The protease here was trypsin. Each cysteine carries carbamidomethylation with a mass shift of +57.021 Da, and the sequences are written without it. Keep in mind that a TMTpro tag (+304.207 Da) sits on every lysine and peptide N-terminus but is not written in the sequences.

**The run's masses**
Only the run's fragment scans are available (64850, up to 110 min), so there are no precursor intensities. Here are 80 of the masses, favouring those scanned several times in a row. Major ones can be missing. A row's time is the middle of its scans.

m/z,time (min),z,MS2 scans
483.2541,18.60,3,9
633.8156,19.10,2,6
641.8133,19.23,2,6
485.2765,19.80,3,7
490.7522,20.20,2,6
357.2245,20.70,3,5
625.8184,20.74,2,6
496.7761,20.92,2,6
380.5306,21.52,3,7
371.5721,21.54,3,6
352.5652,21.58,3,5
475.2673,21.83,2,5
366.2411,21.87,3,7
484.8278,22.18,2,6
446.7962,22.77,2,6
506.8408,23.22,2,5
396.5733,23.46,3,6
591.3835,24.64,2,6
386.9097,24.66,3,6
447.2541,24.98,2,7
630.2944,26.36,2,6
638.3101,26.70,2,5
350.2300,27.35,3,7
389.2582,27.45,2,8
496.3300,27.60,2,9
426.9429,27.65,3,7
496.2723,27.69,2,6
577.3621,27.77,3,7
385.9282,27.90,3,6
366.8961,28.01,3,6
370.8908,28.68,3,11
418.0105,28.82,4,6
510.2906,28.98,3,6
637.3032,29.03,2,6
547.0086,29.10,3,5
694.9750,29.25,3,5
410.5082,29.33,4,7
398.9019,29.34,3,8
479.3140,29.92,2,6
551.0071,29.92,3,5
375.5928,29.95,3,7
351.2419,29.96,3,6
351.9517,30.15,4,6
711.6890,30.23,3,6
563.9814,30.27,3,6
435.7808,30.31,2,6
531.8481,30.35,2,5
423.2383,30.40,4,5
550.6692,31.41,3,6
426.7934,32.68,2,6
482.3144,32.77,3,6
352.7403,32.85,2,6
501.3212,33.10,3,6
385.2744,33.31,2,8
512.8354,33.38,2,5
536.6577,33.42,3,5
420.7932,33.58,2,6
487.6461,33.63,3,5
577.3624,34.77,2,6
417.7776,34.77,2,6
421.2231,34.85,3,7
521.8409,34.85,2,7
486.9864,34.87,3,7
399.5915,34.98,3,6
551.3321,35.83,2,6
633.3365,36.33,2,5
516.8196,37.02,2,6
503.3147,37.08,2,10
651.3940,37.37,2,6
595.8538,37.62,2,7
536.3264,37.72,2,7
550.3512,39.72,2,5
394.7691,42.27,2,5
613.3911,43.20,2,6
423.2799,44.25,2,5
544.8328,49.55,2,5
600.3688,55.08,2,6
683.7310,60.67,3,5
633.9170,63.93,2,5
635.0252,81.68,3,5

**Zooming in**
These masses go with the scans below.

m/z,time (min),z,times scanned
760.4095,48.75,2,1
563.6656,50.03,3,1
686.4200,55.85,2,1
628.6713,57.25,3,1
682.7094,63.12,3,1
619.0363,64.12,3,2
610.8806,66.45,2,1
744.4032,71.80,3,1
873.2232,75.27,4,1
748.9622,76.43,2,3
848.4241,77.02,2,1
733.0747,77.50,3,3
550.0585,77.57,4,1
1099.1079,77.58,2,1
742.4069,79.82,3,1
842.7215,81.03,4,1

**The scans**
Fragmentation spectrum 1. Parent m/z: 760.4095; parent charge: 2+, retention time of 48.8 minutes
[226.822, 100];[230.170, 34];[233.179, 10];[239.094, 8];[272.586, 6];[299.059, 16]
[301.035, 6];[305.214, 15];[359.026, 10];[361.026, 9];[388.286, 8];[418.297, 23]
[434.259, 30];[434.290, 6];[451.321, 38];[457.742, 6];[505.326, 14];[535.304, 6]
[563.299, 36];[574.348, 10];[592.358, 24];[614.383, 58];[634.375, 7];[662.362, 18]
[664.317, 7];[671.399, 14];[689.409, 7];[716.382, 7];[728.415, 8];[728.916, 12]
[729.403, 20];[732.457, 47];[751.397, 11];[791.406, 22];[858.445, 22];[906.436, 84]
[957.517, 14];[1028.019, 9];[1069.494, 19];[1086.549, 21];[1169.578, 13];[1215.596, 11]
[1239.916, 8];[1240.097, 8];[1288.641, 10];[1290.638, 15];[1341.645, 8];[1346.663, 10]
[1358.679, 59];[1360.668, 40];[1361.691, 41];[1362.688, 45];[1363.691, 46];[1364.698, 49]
Interpretation: EEVEDYK [high]
Labelled peaks:
mz,ion
451.32,y1
614.38,y2
729.40,y3
858.45,y4
957.52,y5
1086.55,y6
434.26,b1
563.30,b2
662.36,b3
791.41,b4
906.44,b5
1069.49,b6
434.29,y1-NH3
535.30,a2
634.38,a3
751.40,p-H2O(2+)
305.21,cleaved tag

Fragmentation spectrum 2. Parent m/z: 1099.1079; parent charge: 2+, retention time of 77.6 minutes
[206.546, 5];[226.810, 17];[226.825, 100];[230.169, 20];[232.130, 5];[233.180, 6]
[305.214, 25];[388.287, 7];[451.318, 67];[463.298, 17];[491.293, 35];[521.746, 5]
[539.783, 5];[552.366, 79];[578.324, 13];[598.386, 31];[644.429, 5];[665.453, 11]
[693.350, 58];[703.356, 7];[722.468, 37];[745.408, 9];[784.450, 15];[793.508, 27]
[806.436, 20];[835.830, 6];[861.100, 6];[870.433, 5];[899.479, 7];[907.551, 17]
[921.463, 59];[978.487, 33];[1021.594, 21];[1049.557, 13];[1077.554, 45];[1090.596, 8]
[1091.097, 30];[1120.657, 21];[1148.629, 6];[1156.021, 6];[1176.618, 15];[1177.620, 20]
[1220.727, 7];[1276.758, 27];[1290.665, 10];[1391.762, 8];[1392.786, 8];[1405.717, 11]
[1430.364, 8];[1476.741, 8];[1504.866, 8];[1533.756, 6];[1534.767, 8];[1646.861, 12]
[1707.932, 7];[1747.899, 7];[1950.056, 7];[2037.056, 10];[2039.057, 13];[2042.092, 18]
Interpretation: WSDIDGVVNNAGITK [high]
Labelled peaks:
mz,ion
451.32,y1
552.37,y2
665.45,y3
722.47,y4
793.51,y5
907.55,y6
1021.59,y7
1120.66,y8
1276.76,y10
1504.87,y12
491.29,b1
578.32,b2
693.35,b3
806.44,b4
921.46,b5
978.49,b6
1077.55,b7
1176.62,b8
1290.67,b9
463.30,a1
1049.56,a7
1148.63,a8
1090.60,p-NH3(2+)
305.21,cleaved tag
1177.62,b8 13C

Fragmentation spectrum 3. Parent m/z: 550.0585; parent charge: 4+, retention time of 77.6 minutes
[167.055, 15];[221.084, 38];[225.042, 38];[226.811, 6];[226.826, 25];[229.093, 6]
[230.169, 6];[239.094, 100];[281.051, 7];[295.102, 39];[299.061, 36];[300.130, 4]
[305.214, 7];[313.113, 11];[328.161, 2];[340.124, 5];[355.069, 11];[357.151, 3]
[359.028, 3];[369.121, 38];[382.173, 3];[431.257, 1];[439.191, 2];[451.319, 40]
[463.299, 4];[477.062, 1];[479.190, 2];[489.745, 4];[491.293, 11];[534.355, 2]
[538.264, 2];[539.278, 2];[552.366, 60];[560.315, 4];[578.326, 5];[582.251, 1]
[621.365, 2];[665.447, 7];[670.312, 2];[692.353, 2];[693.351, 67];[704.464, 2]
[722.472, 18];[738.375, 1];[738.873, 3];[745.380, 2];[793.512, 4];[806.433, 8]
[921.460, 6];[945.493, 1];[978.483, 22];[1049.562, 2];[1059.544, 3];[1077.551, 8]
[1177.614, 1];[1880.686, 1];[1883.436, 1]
Same neutral mass as scan 2, in a different charge state and at about the same time. The peaks in common include scan 2's b5, b6, b7, y1, y2, y3, y4 and y5.
Interpretation: WSDIDGVVNNAGITK [high]
Labelled peaks:
mz,ion
451.32,y1
552.37,y2
665.45,y3
722.47,y4
793.51,y5
491.29,b1
578.33,b2
693.35,b3
806.43,b4
921.46,b5
978.48,b6
1077.55,b7
534.36,y2-H2O
704.46,y4-H2O
560.32,b2-H2O
1059.54,b7-H2O
463.30,a1
1049.56,a7
300.13,int. NNA
328.16,int. VNN
357.15,int. NNAG
305.21,cleaved tag

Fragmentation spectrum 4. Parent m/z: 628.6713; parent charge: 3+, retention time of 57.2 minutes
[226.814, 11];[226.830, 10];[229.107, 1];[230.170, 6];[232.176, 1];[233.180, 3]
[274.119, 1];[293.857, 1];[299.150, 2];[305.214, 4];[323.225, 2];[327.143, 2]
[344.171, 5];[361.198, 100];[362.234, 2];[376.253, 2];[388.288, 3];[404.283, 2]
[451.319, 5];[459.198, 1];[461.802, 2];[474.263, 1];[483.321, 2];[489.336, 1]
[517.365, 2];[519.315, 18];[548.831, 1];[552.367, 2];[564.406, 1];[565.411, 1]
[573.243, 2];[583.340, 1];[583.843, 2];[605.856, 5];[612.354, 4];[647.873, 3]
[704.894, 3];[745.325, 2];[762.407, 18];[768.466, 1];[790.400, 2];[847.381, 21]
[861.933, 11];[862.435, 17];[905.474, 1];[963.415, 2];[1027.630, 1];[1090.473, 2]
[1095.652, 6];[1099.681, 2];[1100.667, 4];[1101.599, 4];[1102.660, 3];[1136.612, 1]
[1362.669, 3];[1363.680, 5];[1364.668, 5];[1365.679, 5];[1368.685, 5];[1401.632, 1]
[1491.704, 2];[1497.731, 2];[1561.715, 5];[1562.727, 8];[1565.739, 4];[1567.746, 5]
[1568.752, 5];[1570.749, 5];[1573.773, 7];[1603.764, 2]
Interpretation: GKQDWANDWR [high]
Labelled peaks:
mz,ion
361.20,y2
847.38,y6
1090.47,y8
362.23,b1
461.80,b3(2+)
519.32,b4(2+)
612.35,b5(2+)
647.87,b6(2+)
704.89,b7(2+)
762.41,b8(2+)
344.17,y2-NH3
459.20,y3-NH3
573.24,y4-NH3
305.21,cleaved tag

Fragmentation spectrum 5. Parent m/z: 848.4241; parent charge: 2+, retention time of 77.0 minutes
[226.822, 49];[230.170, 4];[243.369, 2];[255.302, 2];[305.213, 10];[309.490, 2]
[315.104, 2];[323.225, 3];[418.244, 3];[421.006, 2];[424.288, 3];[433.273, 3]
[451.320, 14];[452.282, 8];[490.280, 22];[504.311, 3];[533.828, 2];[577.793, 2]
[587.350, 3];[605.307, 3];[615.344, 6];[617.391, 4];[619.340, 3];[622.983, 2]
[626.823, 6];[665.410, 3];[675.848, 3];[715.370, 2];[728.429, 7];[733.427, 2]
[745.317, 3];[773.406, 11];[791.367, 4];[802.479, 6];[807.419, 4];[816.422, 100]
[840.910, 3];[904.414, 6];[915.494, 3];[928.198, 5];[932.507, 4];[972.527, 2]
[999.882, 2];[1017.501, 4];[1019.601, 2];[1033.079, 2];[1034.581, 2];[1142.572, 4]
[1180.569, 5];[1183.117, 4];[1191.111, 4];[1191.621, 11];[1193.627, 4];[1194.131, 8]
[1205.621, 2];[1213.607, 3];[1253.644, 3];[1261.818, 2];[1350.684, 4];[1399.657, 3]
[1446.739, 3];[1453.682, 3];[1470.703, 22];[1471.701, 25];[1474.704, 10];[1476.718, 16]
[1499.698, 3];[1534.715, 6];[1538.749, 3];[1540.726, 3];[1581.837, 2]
Interpretation: FYLSM[Oxidation]EDALMR [fairly high]
Labelled peaks:
mz,ion
490.28,y4
605.31,y5
452.28,b1
615.34,b2
728.43,b3
904.41,y8-CH4SO
1017.50,y9-CH4SO
1180.57,y10-CH4SO
1142.57,b7-CH4SO
1213.61,b8-CH4SO
424.29,a1
587.35,a2
816.42,p-CH4SO(2+)
305.21,cleaved tag

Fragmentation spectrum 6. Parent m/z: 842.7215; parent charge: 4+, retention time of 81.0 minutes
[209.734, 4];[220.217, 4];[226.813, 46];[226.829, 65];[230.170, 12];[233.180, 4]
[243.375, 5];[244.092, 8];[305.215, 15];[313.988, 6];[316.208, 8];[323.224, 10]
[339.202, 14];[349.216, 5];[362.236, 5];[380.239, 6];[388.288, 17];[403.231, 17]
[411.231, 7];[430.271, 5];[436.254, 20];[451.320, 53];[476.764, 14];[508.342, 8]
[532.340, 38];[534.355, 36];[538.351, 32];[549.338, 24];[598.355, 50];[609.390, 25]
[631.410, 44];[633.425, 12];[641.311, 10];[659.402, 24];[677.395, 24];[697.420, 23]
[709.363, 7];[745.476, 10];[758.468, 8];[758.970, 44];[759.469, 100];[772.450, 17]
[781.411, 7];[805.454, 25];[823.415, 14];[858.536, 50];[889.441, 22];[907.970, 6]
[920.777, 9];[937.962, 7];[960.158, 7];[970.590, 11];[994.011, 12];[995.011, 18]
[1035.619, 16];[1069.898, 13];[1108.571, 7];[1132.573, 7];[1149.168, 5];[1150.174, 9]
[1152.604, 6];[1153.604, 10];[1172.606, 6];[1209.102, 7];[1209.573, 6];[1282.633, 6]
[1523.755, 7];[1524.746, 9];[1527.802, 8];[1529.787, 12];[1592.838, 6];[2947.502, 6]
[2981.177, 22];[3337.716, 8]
Interpretation: GGLVQVPEKPGLGVEIDMDQVM[Oxidation]K [high]
Labelled peaks:
mz,ion
451.32,y1
598.36,y2
697.42,y3
349.22,y3(2+)
362.24,b1
532.34,b3
631.41,b4
759.47,b5
858.54,b6
758.97,b9(2+)
970.59,b14(2+)
1149.17,b17(2+)
534.36,y2-CH4SO
633.43,y3-CH4SO
1282.63,y8-NH3
659.40,int. PEK
758.47,int. VPEK
305.22,cleaved tag

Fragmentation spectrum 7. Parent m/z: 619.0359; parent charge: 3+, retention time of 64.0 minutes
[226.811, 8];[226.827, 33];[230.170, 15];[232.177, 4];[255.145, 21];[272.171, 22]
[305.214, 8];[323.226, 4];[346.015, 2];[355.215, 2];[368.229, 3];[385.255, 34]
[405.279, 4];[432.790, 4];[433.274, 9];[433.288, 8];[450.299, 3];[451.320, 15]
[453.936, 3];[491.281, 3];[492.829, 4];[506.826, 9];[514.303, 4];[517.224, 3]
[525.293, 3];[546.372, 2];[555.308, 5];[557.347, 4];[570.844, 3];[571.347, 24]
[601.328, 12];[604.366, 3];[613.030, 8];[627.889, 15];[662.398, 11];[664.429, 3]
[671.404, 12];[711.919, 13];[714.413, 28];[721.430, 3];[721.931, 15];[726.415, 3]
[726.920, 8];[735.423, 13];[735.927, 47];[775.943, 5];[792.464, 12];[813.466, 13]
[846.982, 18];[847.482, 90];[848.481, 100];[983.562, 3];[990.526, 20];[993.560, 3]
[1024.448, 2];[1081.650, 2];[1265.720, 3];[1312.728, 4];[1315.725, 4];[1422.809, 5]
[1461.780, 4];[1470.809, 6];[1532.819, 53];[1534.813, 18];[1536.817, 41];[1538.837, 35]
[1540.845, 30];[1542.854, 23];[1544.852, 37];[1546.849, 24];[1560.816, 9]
Interpretation: QKFELSEIPR [high]
Labelled peaks:
mz,ion
272.17,y2
385.26,y3
514.30,y4
601.33,y5
714.41,y6
990.53,y8
1422.81,y9
711.92,y9(2+)
433.27,b1
433.29,b2(2+)
506.83,b3(2+)
571.35,b4(2+)
627.89,b5(2+)
671.40,b6(2+)
735.93,b7(2+)
792.46,b8(2+)
255.15,y2-NH3
368.23,y3-NH3
662.40,b6-H2O(2+)
726.92,b7-H2O(2+)
405.28,a1
613.03,p-H2O(3+)
305.21,cleaved tag

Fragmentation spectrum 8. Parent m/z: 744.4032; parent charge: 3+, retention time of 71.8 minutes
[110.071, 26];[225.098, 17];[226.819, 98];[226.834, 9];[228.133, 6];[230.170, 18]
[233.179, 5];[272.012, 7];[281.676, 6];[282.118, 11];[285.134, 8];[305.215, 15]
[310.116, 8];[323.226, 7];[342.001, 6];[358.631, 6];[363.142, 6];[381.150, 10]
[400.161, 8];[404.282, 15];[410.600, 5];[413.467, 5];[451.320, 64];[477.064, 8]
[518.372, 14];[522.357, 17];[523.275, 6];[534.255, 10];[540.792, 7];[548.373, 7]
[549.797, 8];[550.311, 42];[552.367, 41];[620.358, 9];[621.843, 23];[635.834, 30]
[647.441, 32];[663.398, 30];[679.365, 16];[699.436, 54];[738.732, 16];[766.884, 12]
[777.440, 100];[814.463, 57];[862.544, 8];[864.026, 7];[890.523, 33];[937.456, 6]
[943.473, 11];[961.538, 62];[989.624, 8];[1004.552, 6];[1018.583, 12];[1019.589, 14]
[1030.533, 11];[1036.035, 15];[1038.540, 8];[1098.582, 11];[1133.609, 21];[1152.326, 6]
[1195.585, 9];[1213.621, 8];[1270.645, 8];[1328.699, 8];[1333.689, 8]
Interpretation: SGTLNIAGN[Deamidated]HFDFTK [high]
Labelled peaks:
mz,ion
451.32,y1
552.37,y2
699.44,y3
814.46,y4
961.54,y5
1098.58,y6
549.80,y6(2+)
1213.62,y7
1270.65,y8
550.31,b3
663.40,b4
777.44,b5
890.52,b6
1018.58,b8
1133.61,b9
635.83,b10(2+)
766.88,b12(2+)
540.79,y6-H2O(2+)
738.73,p-NH3(3+)
228.13,int. LN
285.13,int. HF
310.12,int. GN[Deamidated]H
381.15,int. AGN[Deamidated]H
400.16,int. N[Deamidated]HF
110.07,Imm-H
305.22,cleaved tag
1019.59,b8 13C

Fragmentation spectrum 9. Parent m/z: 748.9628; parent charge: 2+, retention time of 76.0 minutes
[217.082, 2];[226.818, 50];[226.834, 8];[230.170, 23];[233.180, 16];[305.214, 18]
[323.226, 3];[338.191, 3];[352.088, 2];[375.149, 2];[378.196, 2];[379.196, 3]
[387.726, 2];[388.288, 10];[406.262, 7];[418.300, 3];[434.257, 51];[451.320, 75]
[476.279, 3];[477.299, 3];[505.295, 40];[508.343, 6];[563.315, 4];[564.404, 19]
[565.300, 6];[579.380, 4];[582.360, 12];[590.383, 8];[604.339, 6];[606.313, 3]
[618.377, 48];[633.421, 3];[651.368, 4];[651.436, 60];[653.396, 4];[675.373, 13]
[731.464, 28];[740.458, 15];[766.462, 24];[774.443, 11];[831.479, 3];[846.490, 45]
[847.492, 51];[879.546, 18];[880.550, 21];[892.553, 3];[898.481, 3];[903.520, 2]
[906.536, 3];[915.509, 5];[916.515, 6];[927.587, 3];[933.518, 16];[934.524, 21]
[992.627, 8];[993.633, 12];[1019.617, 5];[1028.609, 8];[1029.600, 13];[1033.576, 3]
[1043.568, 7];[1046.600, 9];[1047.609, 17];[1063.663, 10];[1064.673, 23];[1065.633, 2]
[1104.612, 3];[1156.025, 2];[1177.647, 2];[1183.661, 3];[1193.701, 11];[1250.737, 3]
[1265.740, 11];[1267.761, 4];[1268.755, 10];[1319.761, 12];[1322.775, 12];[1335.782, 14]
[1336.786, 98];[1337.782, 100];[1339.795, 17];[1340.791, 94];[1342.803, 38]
Interpretation: EALLDSLK [high]
Labelled peaks:
mz,ion
451.32,y1
564.40,y2
651.44,y3
766.46,y4
879.55,y5
992.63,y6
1063.66,y7
434.26,b1
505.30,b2
618.38,b3
731.46,b4
846.49,b5
933.52,b6
1046.60,b7
633.42,y3-H2O
915.51,b6-H2O
406.26,a1
477.30,a2
590.38,a3
305.21,cleaved tag
Likely also present: NGQAVGTNTIGSSEACMLGGMAMK/4 at m/z 749.12, with b2 476.28, y2 582.36, b3 604.34, y3 653.40, b4 675.37, b5 774.44, y6 898.48

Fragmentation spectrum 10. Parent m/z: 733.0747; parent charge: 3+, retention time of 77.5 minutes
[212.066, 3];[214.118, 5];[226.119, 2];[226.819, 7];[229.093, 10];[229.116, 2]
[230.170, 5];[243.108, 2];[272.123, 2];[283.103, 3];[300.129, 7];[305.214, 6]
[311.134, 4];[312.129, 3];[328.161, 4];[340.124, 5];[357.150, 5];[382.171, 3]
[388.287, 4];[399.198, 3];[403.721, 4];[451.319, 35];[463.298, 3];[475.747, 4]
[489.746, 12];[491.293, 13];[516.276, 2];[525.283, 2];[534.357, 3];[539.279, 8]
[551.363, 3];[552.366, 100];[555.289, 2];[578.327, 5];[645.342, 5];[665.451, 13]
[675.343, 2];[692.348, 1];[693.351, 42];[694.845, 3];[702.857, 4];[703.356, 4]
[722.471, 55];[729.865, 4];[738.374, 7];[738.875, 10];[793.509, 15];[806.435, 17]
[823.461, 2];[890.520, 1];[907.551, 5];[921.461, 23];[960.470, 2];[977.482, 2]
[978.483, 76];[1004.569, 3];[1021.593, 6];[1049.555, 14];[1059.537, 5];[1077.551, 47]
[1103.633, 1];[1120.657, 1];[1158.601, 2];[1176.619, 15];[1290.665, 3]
The same neutral mass as scan 2, in a different charge state and at about the same time. Shared peaks include that scan's y1, y2, y3, y4, y5, y6, y7 and y8.
Interpretation: WSDIDGVVNNAGITK [high]
Labelled peaks:
mz,ion
451.32,y1
552.37,y2
665.45,y3
722.47,y4
793.51,y5
907.55,y6
1021.59,y7
1120.66,y8
491.29,b1
578.33,b2
693.35,b3
806.44,b4
921.46,b5
978.48,b6
1077.55,b7
1176.62,b8
1290.67,b9
534.36,y2-H2O
890.52,y6-NH3
1004.57,y7-NH3
1103.63,y8-NH3
675.34,b3-H2O
960.47,b6-H2O
1059.54,b7-H2O
1158.60,b8-H2O
463.30,a1
1049.56,a7
214.12,int. VN
229.09,int. NN
229.12,int. DI
243.11,int. NAG
272.12,int. DGV
300.13,int. NNA
328.16,int. VNN
357.15,int. NNAG
399.20,int. VNNA
305.21,cleaved tag

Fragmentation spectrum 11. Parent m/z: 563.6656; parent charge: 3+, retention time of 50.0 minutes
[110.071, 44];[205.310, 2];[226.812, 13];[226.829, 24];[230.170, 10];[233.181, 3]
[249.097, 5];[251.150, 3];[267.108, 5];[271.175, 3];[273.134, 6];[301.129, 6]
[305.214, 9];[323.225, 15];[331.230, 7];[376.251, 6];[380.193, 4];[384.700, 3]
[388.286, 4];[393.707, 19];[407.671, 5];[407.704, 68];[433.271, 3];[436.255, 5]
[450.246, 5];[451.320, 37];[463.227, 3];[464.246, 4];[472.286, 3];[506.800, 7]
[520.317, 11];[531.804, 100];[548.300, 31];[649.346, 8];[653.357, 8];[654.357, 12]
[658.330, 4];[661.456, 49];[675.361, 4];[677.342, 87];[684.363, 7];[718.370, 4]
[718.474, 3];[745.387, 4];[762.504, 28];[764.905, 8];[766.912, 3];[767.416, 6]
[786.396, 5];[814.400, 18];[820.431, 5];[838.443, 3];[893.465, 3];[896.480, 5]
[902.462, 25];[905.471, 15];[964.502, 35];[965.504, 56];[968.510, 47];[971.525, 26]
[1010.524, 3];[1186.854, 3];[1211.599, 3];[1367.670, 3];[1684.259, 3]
Interpretation: AGDEHITPIK [high]
Labelled peaks:
mz,ion
451.32,y1
661.46,y3
331.23,y3(2+)
762.50,y4
376.25,b1
433.27,b2
548.30,b3
677.34,b4
814.40,b5
407.70,b5(2+)
464.25,b6(2+)
1010.52,b7-H2O
649.35,a4
380.19,int. EHI
110.07,Imm-H
305.21,cleaved tag

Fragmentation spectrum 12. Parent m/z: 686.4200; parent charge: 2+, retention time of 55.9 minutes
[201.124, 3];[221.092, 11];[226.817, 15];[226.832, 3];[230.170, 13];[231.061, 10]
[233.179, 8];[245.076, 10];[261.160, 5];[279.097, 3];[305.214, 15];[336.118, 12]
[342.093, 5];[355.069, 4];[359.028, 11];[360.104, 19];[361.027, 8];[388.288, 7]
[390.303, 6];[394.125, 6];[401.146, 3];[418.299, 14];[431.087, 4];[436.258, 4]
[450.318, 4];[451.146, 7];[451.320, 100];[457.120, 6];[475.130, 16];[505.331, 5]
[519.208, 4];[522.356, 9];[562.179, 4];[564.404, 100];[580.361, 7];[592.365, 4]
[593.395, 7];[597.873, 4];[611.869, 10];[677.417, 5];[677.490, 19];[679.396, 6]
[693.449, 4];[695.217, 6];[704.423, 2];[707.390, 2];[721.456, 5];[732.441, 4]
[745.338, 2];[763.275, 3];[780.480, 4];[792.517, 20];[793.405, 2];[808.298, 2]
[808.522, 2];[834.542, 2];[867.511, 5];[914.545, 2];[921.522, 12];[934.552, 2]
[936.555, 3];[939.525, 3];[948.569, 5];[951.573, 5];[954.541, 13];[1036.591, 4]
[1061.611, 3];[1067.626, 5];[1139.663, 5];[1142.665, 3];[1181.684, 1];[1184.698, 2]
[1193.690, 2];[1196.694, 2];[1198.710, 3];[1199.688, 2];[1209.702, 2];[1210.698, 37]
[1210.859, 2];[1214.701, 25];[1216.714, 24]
Interpretation: LSSSLEK [high]
Labelled peaks:
mz,ion
451.32,y1
580.36,y2
693.45,y3
780.48,y4
867.51,y5
954.54,y6
418.30,b1
505.33,b2
592.37,b3
679.40,b4
921.52,b6
390.30,a1
677.42,p-H2O(2+)
305.21,cleaved tag

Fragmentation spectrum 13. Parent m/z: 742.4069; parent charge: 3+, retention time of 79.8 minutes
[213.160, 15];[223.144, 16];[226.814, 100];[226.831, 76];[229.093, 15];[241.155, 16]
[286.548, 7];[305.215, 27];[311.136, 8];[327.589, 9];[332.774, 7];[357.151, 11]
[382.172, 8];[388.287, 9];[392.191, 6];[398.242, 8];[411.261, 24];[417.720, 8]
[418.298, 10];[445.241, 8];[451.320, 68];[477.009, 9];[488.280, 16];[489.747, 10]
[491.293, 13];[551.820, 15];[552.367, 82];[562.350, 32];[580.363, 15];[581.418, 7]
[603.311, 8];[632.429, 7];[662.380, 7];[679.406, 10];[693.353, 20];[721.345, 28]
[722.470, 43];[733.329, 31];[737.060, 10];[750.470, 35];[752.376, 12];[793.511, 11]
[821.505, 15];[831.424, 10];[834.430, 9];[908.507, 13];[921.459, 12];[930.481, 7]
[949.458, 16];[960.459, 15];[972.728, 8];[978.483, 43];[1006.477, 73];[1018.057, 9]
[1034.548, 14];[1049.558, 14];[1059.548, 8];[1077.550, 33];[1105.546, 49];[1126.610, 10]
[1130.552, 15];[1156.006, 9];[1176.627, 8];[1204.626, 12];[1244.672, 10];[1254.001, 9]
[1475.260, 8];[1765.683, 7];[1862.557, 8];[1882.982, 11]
Relative to scan 3, this peptide measures about 27.99 Da heavier. Recurring here: that scan's b1, y1, y2, y4 and y5. Moved by the same mass: scan 3's b3 to 721.35, b4 to 834.43, b5 to 949.46, b6 to 1006.48, b7 to 1105.55.
Interpretation: WS[Formyl]DIDGVVNNAGITK [fairly high]
Labelled peaks:
mz,ion
451.32,y1
552.37,y2
722.47,y4
793.51,y5
491.29,b1
721.35,b3
834.43,b4
949.46,b5
1006.48,b6
1105.55,b7
1204.63,b8
693.35,a3
921.46,a5
978.48,a6
1077.55,a7
1176.63,a8
357.15,int. NNAG
305.22,cleaved tag

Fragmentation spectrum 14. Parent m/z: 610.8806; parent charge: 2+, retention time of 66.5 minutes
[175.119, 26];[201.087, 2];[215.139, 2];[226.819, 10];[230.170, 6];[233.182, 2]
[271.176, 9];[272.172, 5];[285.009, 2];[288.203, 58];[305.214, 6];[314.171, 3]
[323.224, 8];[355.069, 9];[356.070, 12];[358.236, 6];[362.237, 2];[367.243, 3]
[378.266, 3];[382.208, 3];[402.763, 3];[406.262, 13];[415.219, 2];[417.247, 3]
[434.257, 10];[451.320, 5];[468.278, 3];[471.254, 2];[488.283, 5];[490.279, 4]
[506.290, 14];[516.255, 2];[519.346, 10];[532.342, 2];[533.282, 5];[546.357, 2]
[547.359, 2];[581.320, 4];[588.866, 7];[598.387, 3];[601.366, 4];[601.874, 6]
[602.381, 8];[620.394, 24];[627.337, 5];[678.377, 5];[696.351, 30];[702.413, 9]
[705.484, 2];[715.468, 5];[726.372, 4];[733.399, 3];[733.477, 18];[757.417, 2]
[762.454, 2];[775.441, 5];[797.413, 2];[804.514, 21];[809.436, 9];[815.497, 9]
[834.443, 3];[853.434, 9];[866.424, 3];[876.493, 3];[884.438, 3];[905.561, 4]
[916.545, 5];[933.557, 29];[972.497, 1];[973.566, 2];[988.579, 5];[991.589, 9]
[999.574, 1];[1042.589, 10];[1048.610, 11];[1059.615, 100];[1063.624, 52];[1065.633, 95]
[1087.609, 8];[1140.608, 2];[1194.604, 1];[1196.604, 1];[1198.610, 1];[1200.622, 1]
Interpretation: TITIAELR [high]
Labelled peaks:
mz,ion
175.12,y1
288.20,y2
417.25,y3
488.28,y4
601.37,y5
702.41,y6
815.50,y7
406.26,b1
519.35,b2
620.39,b3
733.48,b4
804.51,b5
933.56,b6
271.18,y2-NH3
471.25,y4-NH3
602.38,b3-H2O
715.47,b4-H2O
378.27,a1
705.48,a4
905.56,a6
601.87,p-H2O(2+)
314.17,int. IAE
415.22,int. TIAE
305.21,cleaved tag

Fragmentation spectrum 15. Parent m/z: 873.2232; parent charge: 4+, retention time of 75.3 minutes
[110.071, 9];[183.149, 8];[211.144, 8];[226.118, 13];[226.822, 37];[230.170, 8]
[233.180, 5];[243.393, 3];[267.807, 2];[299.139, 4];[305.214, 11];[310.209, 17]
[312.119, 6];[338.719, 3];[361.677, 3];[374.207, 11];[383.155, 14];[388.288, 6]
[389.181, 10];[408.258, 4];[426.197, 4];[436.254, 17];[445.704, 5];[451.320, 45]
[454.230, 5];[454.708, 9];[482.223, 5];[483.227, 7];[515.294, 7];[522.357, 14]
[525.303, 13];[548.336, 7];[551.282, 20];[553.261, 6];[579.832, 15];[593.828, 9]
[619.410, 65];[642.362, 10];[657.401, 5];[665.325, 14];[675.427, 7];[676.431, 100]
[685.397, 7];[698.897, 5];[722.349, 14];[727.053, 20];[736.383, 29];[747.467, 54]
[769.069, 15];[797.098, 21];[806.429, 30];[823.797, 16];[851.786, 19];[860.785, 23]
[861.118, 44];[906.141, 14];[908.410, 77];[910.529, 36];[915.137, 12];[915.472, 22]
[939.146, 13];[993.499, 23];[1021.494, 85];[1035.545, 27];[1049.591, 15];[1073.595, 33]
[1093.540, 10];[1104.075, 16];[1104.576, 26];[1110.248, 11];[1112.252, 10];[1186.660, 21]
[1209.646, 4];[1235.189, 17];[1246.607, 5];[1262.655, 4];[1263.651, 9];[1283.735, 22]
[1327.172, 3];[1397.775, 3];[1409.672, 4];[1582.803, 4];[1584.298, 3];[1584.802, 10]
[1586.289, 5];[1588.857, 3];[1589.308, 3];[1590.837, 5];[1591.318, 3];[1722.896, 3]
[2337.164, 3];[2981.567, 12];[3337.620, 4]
Interpretation: MDNGEGLPQYIKDHPIYYAGPAK [high]
Labelled peaks:
mz,ion
451.32,y1
522.36,y2
619.41,y3
310.21,y3(2+)
676.43,y4
338.72,y4(2+)
747.47,y5
910.53,y6
1073.60,y7
1283.74,y9
1235.19,y16(2+)
823.80,y16(3+)
436.25,b1
551.28,b2
665.33,b3
722.35,b4
908.41,b6
1021.49,b7
1246.61,b9
1409.67,b10
1035.55,b13(2+)
1104.08,b14(2+)
736.38,b14(3+)
806.43,b16(3+)
860.79,b17(3+)
915.14,b18(3+)
408.26,a1
993.50,a7
183.15,int. LP-CO
211.14,int. LP
226.12,int. PQ
374.21,int. PIY
389.18,int. PQY
548.34,int. KD
685.40,int. KDH
1049.59,int. PQYIKD
110.07,Imm-H
305.21,cleaved tag
861.12,b17(3+) 13C
915.47,b18(3+) 13C
1104.58,b14(2+) 13C

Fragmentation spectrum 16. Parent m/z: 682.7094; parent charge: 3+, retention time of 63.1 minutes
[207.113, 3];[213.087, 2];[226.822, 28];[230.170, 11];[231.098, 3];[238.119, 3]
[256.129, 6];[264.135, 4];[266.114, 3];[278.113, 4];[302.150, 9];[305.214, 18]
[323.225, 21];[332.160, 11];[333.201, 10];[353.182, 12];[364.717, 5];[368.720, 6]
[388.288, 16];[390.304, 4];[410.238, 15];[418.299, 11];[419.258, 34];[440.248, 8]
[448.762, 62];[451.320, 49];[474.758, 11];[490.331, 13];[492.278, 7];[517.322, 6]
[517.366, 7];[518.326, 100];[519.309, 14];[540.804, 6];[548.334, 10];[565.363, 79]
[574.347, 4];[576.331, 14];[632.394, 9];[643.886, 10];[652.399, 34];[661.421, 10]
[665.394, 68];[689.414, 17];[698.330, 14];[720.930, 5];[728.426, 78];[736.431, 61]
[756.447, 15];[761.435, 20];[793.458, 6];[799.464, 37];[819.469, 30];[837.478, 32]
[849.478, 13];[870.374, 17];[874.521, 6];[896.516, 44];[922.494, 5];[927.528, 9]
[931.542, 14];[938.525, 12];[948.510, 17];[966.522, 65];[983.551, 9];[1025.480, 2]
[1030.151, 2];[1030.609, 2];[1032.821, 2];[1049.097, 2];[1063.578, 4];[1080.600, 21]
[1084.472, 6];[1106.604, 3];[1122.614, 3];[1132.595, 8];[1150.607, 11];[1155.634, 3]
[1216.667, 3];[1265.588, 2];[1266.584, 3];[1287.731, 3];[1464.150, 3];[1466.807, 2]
Interpretation: NVFATEPSPAYNK [high]
Labelled peaks:
mz,ion
451.32,y1
565.36,y2
728.43,y3
364.72,y3(2+)
799.46,y4
896.52,y5
448.76,y5(2+)
983.55,y6
492.28,y6(2+)
1080.60,y7
540.80,y7(2+)
419.26,b1
518.33,b2
665.39,b3
736.43,b4
837.48,b5
966.52,b6
1063.58,b7
1150.61,b8
548.33,y2-NH3
440.25,y5-NH3(2+)
819.47,b5-H2O
948.51,b6-H2O
1132.60,b8-H2O
490.33,a2
938.53,a6
1122.61,a8
213.09,int. TE-H2O
231.10,int. TE
238.12,int. SPA-H2O
256.13,int. SPA
278.11,int. YN
332.16,int. PAY
353.18,int. PSPA
305.21,cleaved tag
Likely also present: IVDELGVADAHPAGARPFKR/4 at m/z 682.64, with b2 517.37, b3 632.39, b4 761.44, b5 874.52, b6 931.54, b7 1030.61, b9 1216.67

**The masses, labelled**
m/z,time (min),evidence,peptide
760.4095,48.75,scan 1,EEVEDYK
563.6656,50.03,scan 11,AGDEHITPIK
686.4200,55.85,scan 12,LSSSLEK
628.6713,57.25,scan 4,GKQDWANDWR
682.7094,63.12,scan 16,NVFATEPSPAYNK
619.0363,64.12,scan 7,QKFELSEIPR
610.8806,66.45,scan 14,TITIAELR
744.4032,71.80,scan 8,SGTLNIAGN[Deamidated]HFDFTK
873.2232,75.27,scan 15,MDNGEGLPQYIKDHPIYYAGPAK
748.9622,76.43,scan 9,EALLDSLK
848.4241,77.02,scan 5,FYLSM[Oxidation]EDALMR
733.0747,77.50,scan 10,WSDIDGVVNNAGITK
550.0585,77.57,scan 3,WSDIDGVVNNAGITK
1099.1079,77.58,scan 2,WSDIDGVVNNAGITK
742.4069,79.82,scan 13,WS[Formyl]DIDGVVNNAGITK
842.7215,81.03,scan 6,GGLVQVPEKPGLGVEIDMDQVM[Oxidation]K